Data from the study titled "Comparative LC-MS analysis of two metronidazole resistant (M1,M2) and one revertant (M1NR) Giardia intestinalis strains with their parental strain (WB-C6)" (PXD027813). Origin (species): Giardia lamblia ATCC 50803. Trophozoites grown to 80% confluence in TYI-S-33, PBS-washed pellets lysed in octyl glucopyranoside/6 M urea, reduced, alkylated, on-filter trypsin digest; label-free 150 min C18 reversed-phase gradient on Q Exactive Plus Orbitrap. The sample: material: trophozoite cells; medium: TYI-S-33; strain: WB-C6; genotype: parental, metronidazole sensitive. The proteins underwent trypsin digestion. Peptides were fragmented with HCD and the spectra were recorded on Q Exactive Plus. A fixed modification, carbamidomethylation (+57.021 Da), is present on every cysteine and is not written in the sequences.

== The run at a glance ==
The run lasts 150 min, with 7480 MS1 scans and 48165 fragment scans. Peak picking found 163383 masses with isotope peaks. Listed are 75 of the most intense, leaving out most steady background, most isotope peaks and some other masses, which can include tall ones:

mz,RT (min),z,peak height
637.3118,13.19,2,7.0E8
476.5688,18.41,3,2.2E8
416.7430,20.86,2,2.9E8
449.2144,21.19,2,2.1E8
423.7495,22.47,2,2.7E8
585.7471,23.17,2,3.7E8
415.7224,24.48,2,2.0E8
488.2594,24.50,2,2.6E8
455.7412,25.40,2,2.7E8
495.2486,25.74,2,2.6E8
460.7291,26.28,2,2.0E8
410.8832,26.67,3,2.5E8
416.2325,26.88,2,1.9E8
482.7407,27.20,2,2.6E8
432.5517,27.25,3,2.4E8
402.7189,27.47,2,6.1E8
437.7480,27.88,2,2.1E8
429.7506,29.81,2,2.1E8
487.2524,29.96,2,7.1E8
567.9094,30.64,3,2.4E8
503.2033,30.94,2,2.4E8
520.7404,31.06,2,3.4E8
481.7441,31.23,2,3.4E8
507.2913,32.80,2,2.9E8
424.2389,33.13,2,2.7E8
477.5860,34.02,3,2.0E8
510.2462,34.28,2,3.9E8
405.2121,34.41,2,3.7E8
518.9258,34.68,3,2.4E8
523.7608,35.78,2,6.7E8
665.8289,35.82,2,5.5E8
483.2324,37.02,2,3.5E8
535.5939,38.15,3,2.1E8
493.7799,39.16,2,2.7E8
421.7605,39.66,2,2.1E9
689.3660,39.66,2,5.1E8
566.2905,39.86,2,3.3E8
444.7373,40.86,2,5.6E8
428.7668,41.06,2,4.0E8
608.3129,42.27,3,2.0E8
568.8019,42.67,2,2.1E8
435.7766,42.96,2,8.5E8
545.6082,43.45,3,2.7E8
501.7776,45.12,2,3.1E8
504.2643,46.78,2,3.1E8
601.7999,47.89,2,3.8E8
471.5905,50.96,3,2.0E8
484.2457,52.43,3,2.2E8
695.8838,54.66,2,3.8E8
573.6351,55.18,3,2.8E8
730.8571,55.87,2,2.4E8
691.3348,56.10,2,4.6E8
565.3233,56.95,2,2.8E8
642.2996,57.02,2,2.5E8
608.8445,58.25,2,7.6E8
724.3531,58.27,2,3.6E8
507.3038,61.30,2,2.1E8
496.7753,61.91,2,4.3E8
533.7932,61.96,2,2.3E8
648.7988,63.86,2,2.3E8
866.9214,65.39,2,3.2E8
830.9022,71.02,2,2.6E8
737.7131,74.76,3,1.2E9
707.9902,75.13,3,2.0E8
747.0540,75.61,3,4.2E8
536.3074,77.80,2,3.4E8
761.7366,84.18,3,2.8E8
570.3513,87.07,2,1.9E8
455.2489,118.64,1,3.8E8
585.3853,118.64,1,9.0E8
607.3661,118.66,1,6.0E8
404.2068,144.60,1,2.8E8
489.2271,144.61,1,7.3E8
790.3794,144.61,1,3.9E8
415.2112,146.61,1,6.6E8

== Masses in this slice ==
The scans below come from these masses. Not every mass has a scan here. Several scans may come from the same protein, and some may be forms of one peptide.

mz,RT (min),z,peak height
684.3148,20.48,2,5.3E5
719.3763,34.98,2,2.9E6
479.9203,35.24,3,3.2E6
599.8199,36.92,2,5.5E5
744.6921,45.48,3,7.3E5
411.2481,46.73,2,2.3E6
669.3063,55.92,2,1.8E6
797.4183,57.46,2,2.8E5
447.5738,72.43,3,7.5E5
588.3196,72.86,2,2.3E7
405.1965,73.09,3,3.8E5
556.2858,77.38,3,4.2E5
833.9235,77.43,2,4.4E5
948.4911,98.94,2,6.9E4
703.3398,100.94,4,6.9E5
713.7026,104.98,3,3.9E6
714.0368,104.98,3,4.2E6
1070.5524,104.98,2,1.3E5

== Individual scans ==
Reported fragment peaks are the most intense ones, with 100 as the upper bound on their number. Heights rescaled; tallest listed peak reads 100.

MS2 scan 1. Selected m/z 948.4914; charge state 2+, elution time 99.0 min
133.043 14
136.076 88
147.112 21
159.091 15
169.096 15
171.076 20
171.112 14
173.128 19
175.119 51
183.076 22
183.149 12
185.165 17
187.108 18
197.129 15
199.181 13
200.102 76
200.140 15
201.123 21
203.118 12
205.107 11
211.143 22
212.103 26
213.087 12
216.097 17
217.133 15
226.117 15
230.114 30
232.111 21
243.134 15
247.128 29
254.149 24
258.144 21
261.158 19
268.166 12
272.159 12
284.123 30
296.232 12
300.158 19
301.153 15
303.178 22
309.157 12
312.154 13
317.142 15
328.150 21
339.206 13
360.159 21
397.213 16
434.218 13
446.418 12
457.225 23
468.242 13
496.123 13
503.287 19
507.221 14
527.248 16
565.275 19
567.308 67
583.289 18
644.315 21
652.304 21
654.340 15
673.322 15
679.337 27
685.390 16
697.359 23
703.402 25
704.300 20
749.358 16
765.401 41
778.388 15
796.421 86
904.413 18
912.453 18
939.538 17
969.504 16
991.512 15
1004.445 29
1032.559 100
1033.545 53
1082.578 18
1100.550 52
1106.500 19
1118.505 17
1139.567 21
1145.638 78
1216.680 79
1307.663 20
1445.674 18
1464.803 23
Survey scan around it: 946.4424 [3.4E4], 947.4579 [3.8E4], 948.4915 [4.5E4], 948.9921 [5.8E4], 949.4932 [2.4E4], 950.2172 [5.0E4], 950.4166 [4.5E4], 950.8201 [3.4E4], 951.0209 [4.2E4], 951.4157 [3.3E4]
Peak labels: 147.11 is y1+ +K, 503.29 is y4+ +NIE, 703.40 is y6+ +SL, 1032.56 is y9+ +SLE, 1145.64 is y10+ +I, 1216.68 is y11+ +A, 200.10 is b2+ +AQ, 749.36 is b7+, 258.14 is y2-H2O+, 685.39 is y6-H2O+, 183.08 is b2-NH3+, 254.15 is SLA-H2O internal, 272.16 is SLA internal, 136.08 is immonium Y
Leading candidate: AQYDSLAISLESLNIEK as its M+2 isotope
Estimated confidence: medium
Alternative assignments: n/a

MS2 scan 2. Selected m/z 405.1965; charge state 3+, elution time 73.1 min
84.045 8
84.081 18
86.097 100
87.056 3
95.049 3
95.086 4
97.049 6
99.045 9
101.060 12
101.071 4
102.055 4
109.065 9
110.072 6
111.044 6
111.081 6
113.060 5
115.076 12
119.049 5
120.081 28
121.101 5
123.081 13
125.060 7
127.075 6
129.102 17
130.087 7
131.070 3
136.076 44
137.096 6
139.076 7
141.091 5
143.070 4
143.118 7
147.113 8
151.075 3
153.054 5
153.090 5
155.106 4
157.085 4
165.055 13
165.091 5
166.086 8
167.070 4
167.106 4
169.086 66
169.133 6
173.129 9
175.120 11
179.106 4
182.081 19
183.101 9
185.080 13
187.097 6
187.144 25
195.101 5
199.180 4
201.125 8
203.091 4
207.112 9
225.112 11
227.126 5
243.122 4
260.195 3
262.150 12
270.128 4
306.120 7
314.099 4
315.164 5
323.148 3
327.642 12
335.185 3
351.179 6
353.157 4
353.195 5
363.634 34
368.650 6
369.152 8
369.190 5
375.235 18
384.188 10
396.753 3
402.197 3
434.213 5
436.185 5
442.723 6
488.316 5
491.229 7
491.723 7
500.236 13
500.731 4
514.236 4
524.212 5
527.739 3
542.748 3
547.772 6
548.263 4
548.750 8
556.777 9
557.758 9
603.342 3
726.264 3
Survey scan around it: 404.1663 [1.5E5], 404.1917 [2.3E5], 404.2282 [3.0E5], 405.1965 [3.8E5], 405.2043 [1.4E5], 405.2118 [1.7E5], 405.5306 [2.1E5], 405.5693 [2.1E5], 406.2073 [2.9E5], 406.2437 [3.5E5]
Peak labels: 175.12 is y1+ +R, 262.15 is y2+ +S, 375.24 is y3+ +L, 488.32 is y4+ +I, 603.34 is y5+ +D, 514.24 is y9++, 557.76 is y10++ +S, 726.26 is b7+, 548.75 is y10-H2O++, 86.10 is immonium L/I
Leading candidate: VSSALDDILSR, carrying a calcium ion in place of two protons (+37.947 Da) at an undetermined site
Estimated confidence: medium
Alternative assignments: n/a

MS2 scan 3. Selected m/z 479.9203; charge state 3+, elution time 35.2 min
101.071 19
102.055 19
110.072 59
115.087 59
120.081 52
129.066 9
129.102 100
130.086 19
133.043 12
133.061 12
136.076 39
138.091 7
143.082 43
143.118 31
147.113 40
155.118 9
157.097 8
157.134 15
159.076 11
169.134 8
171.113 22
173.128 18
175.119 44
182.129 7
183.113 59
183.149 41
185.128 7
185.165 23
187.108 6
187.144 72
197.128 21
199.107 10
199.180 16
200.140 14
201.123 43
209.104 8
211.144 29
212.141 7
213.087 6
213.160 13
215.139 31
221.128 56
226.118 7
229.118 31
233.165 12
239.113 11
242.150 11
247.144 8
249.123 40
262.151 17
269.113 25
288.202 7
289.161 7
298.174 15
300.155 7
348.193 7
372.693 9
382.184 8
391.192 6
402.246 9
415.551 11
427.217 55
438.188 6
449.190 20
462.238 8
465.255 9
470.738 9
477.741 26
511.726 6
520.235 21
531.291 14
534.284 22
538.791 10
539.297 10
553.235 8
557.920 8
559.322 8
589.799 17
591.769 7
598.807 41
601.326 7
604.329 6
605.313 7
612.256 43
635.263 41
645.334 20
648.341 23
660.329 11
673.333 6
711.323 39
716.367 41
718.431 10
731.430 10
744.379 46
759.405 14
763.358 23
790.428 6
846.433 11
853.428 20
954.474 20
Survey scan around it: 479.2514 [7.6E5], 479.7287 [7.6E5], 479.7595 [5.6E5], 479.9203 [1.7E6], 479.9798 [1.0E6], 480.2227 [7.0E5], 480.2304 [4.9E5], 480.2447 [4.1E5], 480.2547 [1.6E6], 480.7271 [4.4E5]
Peak labels: 175.12 is y1+ +R, 289.16 is y2+ +N, 402.25 is y3+ +L, 531.29 is y4+ +E, 645.33 is y5+ +N, 716.37 is y6+ +A, 853.43 is y7+ +H, 427.22 is y7++, 954.47 is y8+ +T, 477.74 is y8++, 534.28 is y9++ +I, 598.81 is y10++ +E, 648.34 is y11++ +V, 143.08 is b2+ +AA, 242.15 is b3+ +V, 589.80 is y10-H2O++, 115.09 is a2+, 300.16 is AVE internal, 102.06 is immonium E, 110.07 is immonium H
Leading candidate: AAVEITHANELNR
Estimated confidence: high
Alternative assignments: n/a

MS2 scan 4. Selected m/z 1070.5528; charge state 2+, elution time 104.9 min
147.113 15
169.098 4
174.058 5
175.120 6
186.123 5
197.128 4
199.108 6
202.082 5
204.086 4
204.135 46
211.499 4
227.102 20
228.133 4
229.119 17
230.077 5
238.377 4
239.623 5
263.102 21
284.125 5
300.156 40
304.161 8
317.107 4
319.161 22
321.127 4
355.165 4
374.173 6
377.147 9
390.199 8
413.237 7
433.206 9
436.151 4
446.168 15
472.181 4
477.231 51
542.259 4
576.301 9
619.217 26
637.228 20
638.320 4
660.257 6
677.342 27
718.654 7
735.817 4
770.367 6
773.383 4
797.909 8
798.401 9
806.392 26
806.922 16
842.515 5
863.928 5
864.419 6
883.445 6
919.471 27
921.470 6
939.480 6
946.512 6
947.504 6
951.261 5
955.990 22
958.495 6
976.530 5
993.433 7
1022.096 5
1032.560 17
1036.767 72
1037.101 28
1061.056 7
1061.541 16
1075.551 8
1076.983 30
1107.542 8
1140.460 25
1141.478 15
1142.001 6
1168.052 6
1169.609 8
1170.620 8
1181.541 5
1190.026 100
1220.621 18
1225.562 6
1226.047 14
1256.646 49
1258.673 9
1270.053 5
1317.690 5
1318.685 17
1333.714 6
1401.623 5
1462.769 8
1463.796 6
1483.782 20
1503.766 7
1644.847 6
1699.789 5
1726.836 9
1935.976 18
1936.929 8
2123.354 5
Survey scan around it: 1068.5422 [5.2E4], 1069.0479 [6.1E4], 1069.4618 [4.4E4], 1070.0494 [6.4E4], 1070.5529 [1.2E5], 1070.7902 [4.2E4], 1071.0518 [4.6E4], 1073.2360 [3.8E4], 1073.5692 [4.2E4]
Peak labels: 147.11 is y1+ +K, 204.14 is y2+ +G, 319.16 is y3+ +D, 390.20 is y4+ +A, 477.23 is y5+ +S, 576.30 is y6+ +V, 677.34 is y7+ +T, 806.39 is y8+ +E, 919.47 is y9+ +L, 1032.56 is y10+ +L, 1169.61 is y11+ +H, 1256.65 is y12+ +S, 1483.78 is y14+ +NI, 1726.84 is y16+ +DQ, 863.93 is y16++, 955.99 is y18++ +AL, 229.12 is b2+ +ID, 300.16 is b3+ +A, 413.24 is b4+ +L, 770.37 is b7+ +DQN, 883.45 is b8+ +I, 1107.54 is b10+ +SH, 1220.62 is b11+ +L, 1333.71 is b12+ +L, 1462.77 is b13+ +E, 1935.98 is b18+, 186.12 is y2-H2O+, 797.91 is y15-NH3++, 638.32 is b6-H2O+, 1644.85 is b15-H2O+, 1061.06 is parent-H2O++, 1061.54 is parent-NH3++, 228.13 is NI internal, 1170.62 is y11+ iso1
Leading candidate: IDALDQNISHLLETVSADGK as its M+1 isotope
Estimated confidence: high
Alternative assignments: n/a

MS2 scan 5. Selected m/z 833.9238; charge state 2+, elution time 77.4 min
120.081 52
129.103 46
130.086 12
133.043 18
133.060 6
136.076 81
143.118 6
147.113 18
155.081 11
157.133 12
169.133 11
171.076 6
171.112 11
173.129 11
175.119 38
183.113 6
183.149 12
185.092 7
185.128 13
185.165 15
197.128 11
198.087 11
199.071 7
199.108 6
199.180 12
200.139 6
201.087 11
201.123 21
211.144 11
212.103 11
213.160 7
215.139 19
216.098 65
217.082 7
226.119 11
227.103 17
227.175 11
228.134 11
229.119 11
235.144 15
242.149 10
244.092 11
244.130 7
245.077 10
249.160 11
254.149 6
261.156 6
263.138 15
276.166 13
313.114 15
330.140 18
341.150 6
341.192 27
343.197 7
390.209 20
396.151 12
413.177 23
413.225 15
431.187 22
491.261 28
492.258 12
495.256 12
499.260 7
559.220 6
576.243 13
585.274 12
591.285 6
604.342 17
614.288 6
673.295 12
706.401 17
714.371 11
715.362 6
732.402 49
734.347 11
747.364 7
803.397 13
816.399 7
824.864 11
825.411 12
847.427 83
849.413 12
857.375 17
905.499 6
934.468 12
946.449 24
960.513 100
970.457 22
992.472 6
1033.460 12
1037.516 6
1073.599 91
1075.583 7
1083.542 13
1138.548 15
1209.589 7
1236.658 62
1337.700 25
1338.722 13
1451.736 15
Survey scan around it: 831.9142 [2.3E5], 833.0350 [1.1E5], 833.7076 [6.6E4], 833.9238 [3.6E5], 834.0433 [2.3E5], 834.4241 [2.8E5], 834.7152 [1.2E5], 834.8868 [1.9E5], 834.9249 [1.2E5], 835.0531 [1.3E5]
Peak labels: 175.12 is y1+ +R, 276.17 is y2+ +T, 390.21 is y3+ +N, 491.26 is y4+ +T, 604.34 is y5+ +L, 732.40 is y6+ +Q, 847.43 is y7+ +D, 960.51 is y8+ +L, 1073.60 is y9+ +L, 1236.66 is y10+ +Y, 1337.70 is y11+ +T, 1451.74 is y12+ +N, 216.10 is b2+ +TN, 330.14 is b3+ +N, 431.19 is b4+ +T, 715.36 is y6-NH3+, 198.09 is b2-H2O+, 199.07 is b2-NH3+, 313.11 is b3-NH3+, 413.18 is b4-H2O+, 576.24 is b5-H2O+, 803.40 is b7-NH3+, 825.41 is parent-NH3++, 197.13 is LT-H2O internal, 199.18 is LL-CO internal, 201.12 is LD-CO internal, 215.14 is LT internal, 227.18 is LL internal, 229.12 is LD internal, 242.15 is QL internal, 244.09 is DQ internal, 343.20 is QLT internal, 136.08 is immonium Y
Leading candidate: TNNTYLLDQLTNTR
Estimated confidence: high
Alternative assignments: n/a

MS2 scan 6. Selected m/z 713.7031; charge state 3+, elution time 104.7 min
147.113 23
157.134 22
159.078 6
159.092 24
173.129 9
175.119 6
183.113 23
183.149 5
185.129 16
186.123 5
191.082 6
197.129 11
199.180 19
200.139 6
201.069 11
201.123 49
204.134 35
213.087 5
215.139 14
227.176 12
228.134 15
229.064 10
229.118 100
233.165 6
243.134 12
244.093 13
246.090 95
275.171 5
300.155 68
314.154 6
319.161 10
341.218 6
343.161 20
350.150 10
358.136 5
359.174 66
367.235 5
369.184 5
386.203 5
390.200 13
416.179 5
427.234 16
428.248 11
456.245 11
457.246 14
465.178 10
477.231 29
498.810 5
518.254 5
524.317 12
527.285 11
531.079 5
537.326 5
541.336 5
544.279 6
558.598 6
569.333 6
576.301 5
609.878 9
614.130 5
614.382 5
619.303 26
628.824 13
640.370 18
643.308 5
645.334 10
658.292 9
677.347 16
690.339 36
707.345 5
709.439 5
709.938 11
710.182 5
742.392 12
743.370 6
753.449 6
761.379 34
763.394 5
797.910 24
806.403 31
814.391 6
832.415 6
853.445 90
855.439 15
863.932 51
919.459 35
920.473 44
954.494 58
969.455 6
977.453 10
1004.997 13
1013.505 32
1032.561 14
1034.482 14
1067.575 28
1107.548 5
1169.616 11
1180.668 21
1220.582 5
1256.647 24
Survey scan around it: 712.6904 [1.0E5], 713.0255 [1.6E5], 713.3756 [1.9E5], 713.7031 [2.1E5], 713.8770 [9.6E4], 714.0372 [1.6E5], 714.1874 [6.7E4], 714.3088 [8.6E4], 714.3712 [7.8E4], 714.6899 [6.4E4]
Peak labels: 147.11 is y1+ +K, 204.13 is y2+ +G, 319.16 is y3+ +D, 390.20 is y4+ +A, 477.23 is y5+ +S, 576.30 is y6+ +V, 677.35 is y7+ +T, 1032.56 is y10+ +LLE, 1169.62 is y11+ +H, 1256.65 is y12+ +S, 628.82 is y12++, 742.39 is y14++ +NI, 863.93 is y16++ +DQ, 920.47 is y17++ +L, 1013.51 is y19++ +DA, 229.12 is b2+ +ID, 300.16 is b3+ +A, 1107.55 is b10+, 186.12 is y2-H2O+, 797.91 is y15-NH3++, 1005.00 is y19-NH3++, 201.12 is a2+, 244.09 is ADG internal, 358.14 is DQN internal
Leading candidate: IDALDQNISHLLETVSADGK
Estimated confidence: high
Alternative assignments: n/a
Probable co-eluting peptide: LGGDLIAIYWDSAAATDQQK [z=3] - 228.13 is b3+, 275.17 is y2+, 343.16 is b4+, 456.25 is b5+, 518.25 is y4+, 569.33 is b6+, 619.30 is y5+, 640.37 is b7+, 690.34 is y6+, 753.45 is b8+, 761.38 is y7+, 832.42 is y8+, 1034.48 is y10+

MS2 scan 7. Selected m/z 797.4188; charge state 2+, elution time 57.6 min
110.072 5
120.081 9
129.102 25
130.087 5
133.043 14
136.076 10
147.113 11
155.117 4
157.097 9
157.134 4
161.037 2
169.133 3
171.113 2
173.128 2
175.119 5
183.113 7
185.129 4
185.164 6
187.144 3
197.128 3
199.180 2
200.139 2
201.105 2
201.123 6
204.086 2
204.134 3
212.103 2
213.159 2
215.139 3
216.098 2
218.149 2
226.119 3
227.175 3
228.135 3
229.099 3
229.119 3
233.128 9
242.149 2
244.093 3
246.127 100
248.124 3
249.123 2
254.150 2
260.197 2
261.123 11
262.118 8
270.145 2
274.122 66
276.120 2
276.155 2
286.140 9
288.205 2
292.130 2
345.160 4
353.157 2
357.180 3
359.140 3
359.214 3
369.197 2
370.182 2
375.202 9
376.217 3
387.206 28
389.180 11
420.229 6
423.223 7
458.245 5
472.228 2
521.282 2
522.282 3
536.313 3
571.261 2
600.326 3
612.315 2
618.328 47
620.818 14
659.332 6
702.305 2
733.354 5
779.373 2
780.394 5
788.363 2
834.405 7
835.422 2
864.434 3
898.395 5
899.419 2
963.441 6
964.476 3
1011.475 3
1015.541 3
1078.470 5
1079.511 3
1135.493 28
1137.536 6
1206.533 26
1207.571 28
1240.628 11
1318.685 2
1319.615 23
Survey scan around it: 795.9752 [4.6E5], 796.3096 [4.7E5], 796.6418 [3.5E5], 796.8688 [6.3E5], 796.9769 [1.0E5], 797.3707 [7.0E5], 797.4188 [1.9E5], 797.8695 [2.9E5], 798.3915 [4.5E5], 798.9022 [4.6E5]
Peak labels: nothing assigned
Leading candidate: no confident match

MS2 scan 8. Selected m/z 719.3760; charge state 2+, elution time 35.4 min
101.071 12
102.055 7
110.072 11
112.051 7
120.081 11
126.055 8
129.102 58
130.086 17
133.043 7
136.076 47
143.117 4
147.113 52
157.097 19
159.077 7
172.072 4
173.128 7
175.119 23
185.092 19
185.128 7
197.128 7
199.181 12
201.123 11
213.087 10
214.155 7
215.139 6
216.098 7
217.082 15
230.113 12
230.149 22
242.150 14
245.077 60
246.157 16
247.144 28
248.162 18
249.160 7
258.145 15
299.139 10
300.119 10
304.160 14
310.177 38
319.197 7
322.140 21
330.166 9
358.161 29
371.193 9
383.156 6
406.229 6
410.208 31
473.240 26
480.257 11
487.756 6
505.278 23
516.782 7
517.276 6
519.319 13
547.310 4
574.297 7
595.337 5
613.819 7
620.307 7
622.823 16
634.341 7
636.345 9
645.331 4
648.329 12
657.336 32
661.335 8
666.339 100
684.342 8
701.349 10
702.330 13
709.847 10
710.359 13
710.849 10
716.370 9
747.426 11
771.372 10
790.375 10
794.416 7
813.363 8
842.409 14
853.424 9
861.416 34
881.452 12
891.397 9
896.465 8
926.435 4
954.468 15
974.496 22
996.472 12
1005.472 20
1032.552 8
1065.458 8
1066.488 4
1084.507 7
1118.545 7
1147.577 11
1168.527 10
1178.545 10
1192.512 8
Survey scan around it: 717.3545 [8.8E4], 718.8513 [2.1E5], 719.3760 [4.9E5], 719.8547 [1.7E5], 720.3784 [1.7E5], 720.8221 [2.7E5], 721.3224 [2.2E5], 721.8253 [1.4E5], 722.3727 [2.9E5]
Same neutral mass as scan 3, at another charge and at about the same time. Recurring here: scan 3's b3+, y1+, y5+, y6+, y7+ and y8+.
Peak labels: 175.12 is y1+ +R, 645.33 is y5+, 716.37 is y6+ +A, 853.42 is y7+ +H, 954.47 is y8+ +T, 242.15 is b3+ +AAV, 371.19 is b4+ +E, 214.16 is a3+, 102.06 is immonium E, 110.07 is immonium H
Leading candidate: AAVEITHANELNR
Estimated confidence: fairly high
Alternative assignments: n/a

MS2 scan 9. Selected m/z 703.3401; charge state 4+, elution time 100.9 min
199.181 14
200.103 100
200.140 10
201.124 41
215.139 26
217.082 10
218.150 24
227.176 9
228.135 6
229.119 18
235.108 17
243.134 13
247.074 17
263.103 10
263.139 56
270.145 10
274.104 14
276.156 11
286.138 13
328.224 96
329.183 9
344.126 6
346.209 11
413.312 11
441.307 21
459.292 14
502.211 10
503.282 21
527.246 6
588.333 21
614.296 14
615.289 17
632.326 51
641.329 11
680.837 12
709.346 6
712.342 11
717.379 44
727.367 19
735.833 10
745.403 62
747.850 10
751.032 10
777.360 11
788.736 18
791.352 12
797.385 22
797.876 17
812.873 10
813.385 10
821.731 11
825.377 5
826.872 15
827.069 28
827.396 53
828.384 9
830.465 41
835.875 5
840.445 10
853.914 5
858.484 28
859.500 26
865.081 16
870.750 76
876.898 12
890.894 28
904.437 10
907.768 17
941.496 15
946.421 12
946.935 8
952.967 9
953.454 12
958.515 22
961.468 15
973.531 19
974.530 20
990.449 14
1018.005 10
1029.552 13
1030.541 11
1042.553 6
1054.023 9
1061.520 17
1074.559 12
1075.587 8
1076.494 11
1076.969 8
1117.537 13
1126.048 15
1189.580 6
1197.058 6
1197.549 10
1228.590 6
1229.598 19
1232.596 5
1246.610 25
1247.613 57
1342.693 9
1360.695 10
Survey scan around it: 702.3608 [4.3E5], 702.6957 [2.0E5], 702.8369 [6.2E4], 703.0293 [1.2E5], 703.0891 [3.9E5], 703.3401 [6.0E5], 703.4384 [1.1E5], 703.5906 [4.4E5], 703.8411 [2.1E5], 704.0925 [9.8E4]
Peak labels: nothing assigned
Leading candidate: none found

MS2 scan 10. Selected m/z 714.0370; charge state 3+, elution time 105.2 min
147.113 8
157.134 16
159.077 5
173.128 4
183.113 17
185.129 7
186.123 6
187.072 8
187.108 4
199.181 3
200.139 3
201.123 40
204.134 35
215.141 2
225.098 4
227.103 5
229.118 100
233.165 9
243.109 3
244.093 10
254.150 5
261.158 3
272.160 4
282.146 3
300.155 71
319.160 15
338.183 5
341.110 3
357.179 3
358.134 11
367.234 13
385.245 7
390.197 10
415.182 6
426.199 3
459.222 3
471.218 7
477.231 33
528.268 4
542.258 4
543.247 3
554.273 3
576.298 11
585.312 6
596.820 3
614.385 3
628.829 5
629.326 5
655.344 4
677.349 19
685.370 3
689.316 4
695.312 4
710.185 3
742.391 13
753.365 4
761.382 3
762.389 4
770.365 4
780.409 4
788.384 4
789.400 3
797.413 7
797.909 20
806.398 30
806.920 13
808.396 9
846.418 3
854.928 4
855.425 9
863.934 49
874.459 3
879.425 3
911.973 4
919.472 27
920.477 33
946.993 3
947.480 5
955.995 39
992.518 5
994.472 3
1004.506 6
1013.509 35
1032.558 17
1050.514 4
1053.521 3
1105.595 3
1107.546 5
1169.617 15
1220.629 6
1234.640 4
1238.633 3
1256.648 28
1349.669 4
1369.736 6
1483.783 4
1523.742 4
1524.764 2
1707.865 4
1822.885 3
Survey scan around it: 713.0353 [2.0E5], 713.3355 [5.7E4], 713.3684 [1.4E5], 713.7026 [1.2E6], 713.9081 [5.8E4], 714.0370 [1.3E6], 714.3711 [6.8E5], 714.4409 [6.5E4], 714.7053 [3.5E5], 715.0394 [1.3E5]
Peak labels: 147.11 is y1+ +K, 204.13 is y2+ +G, 319.16 is y3+ +D, 390.20 is y4+ +A, 477.23 is y5+ +S, 576.30 is y6+ +V, 677.35 is y7+ +T, 919.47 is y9+ +LE, 1032.56 is y10+ +L, 1169.62 is y11+ +H, 585.31 is y11++, 1256.65 is y12+ +S, 628.83 is y12++, 1369.74 is y13+ +I, 685.37 is y13++, 1483.78 is y14+ +N, 742.39 is y14++, 863.93 is y16++ +DQ, 920.48 is y17++ +L, 956.00 is y18++ +A, 1013.51 is y19++ +D, 229.12 is b2+ +ID, 300.16 is b3+ +A, 528.27 is b5+ +LD, 770.37 is b7+ +QN, 1107.55 is b10+ +ISH, 554.27 is b10++, 1220.63 is b11+ +L, 186.12 is y2-H2O+, 187.11 is y2-NH3+, 459.22 is y5-H2O+, 788.38 is y8-H2O+, 1238.63 is y12-H2O+, 797.41 is y15-H2O++, 797.91 is y15-NH3++, 854.93 is y16-H2O++, 855.43 is y16-NH3++, 946.99 is y18-H2O++, 947.48 is y18-NH3++, 1004.51 is y19-H2O++, 282.15 is b3-H2O+, 201.12 is a2+, 272.16 is a3+, 157.13 is AL-CO internal, 159.08 is SA internal, 185.13 is AL internal, 187.07 is DA internal, 225.10 is SH internal, 243.11 is QN internal, 244.09 is DQ internal, 338.18 is ISH internal, 357.18 is LDQ internal, 358.13 is DQN internal, 415.18 is DALD internal, 471.22 is LDQN internal, 629.33 is y12++ iso1
Leading candidate: IDALDQNISHLLETVSADGK as its M+1 isotope
Estimated confidence: high
Alternative assignments: n/a

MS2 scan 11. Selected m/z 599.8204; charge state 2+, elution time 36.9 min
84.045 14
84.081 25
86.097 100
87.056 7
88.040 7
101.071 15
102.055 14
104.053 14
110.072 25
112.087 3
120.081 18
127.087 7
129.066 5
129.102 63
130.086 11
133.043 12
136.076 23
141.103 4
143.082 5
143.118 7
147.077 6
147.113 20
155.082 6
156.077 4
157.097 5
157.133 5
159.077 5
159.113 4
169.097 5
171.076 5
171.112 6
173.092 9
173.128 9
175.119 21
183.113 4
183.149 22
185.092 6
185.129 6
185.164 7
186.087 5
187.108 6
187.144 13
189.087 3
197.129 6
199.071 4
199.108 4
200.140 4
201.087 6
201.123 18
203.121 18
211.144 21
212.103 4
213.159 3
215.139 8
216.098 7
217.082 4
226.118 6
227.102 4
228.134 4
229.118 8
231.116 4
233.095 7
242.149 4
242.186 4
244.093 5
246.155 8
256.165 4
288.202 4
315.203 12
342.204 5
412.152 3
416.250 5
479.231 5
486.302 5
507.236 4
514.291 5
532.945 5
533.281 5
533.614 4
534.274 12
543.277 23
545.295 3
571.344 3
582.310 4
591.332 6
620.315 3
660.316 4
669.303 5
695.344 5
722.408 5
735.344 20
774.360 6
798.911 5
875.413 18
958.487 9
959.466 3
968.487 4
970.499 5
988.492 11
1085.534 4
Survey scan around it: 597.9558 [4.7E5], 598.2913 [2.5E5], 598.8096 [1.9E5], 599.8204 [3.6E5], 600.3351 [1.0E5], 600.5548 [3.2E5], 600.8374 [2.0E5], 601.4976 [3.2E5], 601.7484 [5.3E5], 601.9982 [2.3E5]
Peak labels: 147.11 is y1+ +K, 315.20 is y3+ +PA, 416.25 is y4+ +T, 545.30 is y5+ +E, 660.32 is y6+ +D, 774.36 is y7+ +N, 875.41 is y8+ +T, 988.49 is y9+ +L, 1085.53 is y10+ +P, 543.28 is y10++, 211.14 is b2+ +LP, 129.10 is y1-H2O+, 130.09 is y1-NH3+, 200.14 is y2-H2O+, 201.12 is y2-NH3+, 534.27 is y10-H2O++, 183.15 is a2+, 84.05 is immonium E-H2O, 84.08 is immonium K-NH3, 86.10 is immonium L/I, 87.06 is immonium N, 88.04 is immonium D, 102.06 is immonium E
Leading candidate: LPLTNDETPAK
Estimated confidence: high
Alternative assignments: n/a

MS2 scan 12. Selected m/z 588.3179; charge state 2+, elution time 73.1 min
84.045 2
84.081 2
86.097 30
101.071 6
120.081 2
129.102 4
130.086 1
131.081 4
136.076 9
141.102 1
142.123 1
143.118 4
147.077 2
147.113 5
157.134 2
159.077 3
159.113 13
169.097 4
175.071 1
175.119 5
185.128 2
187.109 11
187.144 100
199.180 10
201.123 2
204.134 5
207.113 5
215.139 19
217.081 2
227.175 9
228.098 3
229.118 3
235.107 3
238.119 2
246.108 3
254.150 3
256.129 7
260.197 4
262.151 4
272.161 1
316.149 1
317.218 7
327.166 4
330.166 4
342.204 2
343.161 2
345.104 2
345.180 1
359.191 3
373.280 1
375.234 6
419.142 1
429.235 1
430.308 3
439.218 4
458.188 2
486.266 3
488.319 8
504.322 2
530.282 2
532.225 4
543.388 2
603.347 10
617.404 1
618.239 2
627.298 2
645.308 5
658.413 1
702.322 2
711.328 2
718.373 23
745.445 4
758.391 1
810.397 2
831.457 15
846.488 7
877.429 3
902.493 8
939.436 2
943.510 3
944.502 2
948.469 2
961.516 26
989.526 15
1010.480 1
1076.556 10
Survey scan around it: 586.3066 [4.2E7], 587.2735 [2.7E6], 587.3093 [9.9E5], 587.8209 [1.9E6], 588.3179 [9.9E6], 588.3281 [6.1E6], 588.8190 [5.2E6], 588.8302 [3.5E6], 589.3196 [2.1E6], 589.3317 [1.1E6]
Peak labels: 175.12 is y1+ +R, 262.15 is y2+ +S, 375.23 is y3+ +L, 488.32 is y4+ +I, 603.35 is y5+ +D, 718.37 is y6+ +D, 831.46 is y7+ +L, 902.49 is y8+ +A, 989.53 is y9+ +S, 1076.56 is y10+ +S, 187.11 is b2+ +VS, 345.18 is b4+ +SA, 486.27 is y9-H2O++, 169.10 is b2-H2O+, 256.13 is b3-H2O+, 327.17 is b4-H2O+, 159.11 is a2+, 228.10 is SSA-H2O internal, 246.11 is SSA internal, 254.15 is SAL-H2O internal, 272.16 is SAL internal, 342.20 is DIL internal, 359.19 is SSAL internal, 429.24 is DILS internal, 86.10 is immonium L/I
Leading candidate: VSSALDDILSR
Estimated confidence: high
Alternative assignments: n/a

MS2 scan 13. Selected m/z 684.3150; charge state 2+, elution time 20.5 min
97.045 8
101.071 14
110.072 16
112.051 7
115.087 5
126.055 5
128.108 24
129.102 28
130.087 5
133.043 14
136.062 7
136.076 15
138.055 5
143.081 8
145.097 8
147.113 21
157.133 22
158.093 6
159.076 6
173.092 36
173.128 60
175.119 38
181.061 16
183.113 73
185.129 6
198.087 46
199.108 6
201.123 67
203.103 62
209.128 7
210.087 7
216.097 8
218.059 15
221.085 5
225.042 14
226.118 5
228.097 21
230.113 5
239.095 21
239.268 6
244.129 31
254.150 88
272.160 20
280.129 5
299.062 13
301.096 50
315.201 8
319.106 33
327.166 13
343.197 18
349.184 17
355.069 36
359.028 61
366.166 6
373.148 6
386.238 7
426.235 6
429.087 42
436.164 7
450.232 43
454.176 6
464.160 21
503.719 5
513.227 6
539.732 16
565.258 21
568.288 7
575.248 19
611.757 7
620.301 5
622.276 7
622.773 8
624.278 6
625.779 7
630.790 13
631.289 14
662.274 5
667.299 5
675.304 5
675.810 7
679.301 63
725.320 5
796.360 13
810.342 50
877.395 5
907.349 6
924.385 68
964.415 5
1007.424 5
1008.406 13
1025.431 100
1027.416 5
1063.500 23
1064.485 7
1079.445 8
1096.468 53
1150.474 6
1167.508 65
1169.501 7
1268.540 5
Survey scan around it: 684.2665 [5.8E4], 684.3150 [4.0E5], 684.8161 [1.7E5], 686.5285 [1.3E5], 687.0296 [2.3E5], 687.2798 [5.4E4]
Peak labels: 175.12 is y1+ +R, 349.18 is y3+ +SS, 450.23 is y4+ +T, 565.26 is y5+ +D, 679.30 is y6+ +N, 810.34 is y7+ +M, 924.39 is y8+ +N, 1025.43 is y9+ +T, 1096.47 is y10+ +A, 1167.51 is y11+ +A, 201.12 is b2+ +VT, 272.16 is b3+ +A, 343.20 is b4+ +A, 158.09 is y1-NH3+, 662.27 is y6-NH3+, 1007.42 is y9-H2O+, 1008.41 is y9-NH3+, 1079.45 is y10-NH3+, 539.73 is y10-H2O++, 1150.47 is y11-NH3+, 575.25 is y11-H2O++, 625.78 is y12-H2O++, 183.11 is b2-H2O+, 254.15 is b3-H2O+, 426.24 is b5-H2O+, 173.13 is a2+, 315.20 is a4+, 675.30 is parent-H2O++, 115.09 is AA-CO internal, 143.08 is AA internal, 145.10 is TA-CO internal, 173.09 is TA internal, 198.09 is TN-H2O internal, 216.10 is TN internal, 226.12 is TAA-H2O internal, 244.13 is TAA internal, 675.81 is parent-H2O++ iso1
Leading candidate: VTAATNMNDTSSR
Estimated confidence: high
Alternative assignments: n/a

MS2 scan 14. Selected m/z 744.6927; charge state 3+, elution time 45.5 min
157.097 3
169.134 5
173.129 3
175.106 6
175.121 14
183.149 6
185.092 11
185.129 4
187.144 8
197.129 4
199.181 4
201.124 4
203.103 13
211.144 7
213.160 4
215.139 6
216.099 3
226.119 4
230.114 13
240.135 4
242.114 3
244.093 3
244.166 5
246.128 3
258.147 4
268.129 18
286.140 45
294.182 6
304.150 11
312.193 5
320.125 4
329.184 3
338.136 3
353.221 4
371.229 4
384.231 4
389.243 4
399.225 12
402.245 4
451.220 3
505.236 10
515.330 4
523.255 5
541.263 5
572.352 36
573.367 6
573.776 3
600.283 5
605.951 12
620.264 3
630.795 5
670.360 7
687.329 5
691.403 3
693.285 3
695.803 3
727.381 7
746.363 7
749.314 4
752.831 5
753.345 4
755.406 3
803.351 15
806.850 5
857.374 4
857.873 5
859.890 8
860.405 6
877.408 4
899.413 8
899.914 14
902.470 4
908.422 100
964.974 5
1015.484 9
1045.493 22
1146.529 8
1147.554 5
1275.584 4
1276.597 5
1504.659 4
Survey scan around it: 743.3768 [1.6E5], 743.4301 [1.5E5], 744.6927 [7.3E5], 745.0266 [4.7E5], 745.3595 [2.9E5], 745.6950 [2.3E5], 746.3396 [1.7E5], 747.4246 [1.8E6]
Peak labels: 175.12 is y1+ +R, 505.24 is y5+, 620.26 is y6+ +D, 749.31 is y7+ +E, 877.41 is y8+ +K, 1045.49 is y10+ +PA, 523.26 is y10++, 1146.53 is y11+ +T, 573.78 is y11++, 1275.58 is y12+ +E, 695.80 is y13++ +D, 1504.66 is y14+ +N, 752.83 is y14++, 803.35 is y15++ +T, 859.89 is y16++ +L, 908.42 is y17++ +P, 964.97 is y18++ +L, 1015.48 is y19++ +T, 203.10 is b2+ +TT, 304.15 is b3+ +T, 899.91 is y17-NH3++, 185.09 is b2-H2O+, 286.14 is b3-H2O+, 399.23 is b4-H2O+, 899.41 is b17-NH3++, 175.11 is a2+, 183.15 is LP-CO internal, 187.14 is TL-CO internal, 197.13 is TL-H2O internal, 211.14 is LP internal, 215.14 is TL internal, 216.10 is TN internal, 240.14 is KE-H2O internal, 244.09 is AGD internal, 258.15 is KE internal, 294.18 is TLP-H2O internal, 312.19 is TLP internal, 329.18 is LTN internal, 541.26 is PLTND internal, 1276.60 is y12+ iso1
Leading candidate: TTTLPLTNDETPAKEDSAGDR
Estimated confidence: high
Alternative assignments: n/a

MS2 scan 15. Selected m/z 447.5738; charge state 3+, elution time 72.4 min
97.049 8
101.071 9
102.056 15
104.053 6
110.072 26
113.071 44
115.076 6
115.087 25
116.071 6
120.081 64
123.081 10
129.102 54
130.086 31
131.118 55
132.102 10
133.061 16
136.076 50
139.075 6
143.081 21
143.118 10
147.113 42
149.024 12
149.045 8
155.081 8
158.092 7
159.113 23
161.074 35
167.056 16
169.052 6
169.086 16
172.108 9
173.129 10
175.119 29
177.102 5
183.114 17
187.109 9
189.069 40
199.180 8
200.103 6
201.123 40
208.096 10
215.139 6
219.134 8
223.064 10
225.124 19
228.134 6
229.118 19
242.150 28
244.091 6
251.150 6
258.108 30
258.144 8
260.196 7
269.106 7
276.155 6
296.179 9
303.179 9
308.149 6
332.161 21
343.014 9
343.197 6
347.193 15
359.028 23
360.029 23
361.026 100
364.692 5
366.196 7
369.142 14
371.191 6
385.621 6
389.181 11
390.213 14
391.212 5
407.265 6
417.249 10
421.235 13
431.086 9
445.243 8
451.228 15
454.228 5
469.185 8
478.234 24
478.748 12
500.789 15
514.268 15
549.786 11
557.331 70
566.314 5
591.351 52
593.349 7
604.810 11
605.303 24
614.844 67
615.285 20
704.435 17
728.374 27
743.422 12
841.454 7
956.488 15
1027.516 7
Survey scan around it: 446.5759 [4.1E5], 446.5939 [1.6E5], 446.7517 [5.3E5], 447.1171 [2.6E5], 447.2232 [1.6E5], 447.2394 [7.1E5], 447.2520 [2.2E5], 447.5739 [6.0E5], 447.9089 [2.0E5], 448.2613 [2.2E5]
Peak labels: 147.11 is y1+ +K, 276.16 is y2+ +E, 347.19 is y3+ +A, 478.23 is y4+ +M, 615.29 is y5+ +H, 308.15 is y5++, 728.37 is y6+ +L, 364.69 is y6++, 841.45 is y7+ +L, 421.24 is y7++, 956.49 is y8+ +D, 478.75 is y8++, 1027.52 is y9+ +A, 514.27 is y9++, 549.79 is y10++ +A, 242.15 is b2+ +LQ, 129.10 is y1-H2O+, 130.09 is y1-NH3+, 258.14 is y2-H2O+, 604.81 is y11-H2O++, 605.30 is y11-NH3++, 225.12 is b2-NH3+, 258.11 is AAD internal, 371.19 is AADL internal, 469.19 is HMAE internal, 101.07 is immonium Q, 102.06 is immonium E, 104.05 is immonium M, 110.07 is immonium H
Leading candidate: LQAADLLHMAEK as its M+1 isotope
Estimated confidence: high
Alternative assignments: n/a

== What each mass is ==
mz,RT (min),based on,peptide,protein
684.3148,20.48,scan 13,VTAATNMNDTSSR,Kinesin-like protein (A8BUN4)
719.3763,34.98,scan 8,AAVEITHANELNR,Kinesin-like protein (A8BUN4)
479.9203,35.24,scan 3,AAVEITHANELNR,Kinesin-like protein (A8BUN4)
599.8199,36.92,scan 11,LPLTNDETPAK,Kinesin-like protein (A8BUN4)
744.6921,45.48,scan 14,TTTLPLTNDETPAKEDSAGDR,Kinesin-like protein (A8BUN4)
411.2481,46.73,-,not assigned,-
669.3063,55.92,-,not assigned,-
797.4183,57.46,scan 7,not assigned,-
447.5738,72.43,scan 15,LQAADLLHMAEK as its M+1 isotope,Kinesin-like protein (A8BUN4)
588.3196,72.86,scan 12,VSSALDDILSR,Heat shock factor binding protein (A8B924)
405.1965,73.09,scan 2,VSSALDDILSR + a calcium ion in place of two protons (+37.947 Da) (site open) (uncertain),"Heat shock factor binding protein (A8B924), if the peptide is right"
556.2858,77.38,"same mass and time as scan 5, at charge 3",TNNTYLLDQLTNTR,Kinesin-like protein (A8BUN4)
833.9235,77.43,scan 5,TNNTYLLDQLTNTR,Kinesin-like protein (A8BUN4)
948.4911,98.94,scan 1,AQYDSLAISLESLNIEK as its M+2 isotope (uncertain),"Kinesin-like protein (A8BUN4), if the peptide is right"
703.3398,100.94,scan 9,not assigned,-
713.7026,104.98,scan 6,IDALDQNISHLLETVSADGK,Heat shock factor binding protein (A8B924)
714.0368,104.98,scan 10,IDALDQNISHLLETVSADGK as its M+1 isotope,Heat shock factor binding protein (A8B924)
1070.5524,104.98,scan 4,IDALDQNISHLLETVSADGK as its M+1 isotope,Heat shock factor binding protein (A8B924)

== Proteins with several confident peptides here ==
- Scans 3, 5, 8, 11, 13, 14 and 15: 6 peptides of Kinesin-like protein (GL50803_0013825, A8BUN4). These scans cover residues 246-258, 454-474, 484-496, 791-802 and 822-835 of its 979 residues. Scan 1 may belong here too.
- Scans 4, 6, 10 and 12: 2 peptides of Heat shock factor binding protein (GL50803_007351, A8B924). These scans cover residues 32-62 of its 62 residues. Scan 2 may belong here too.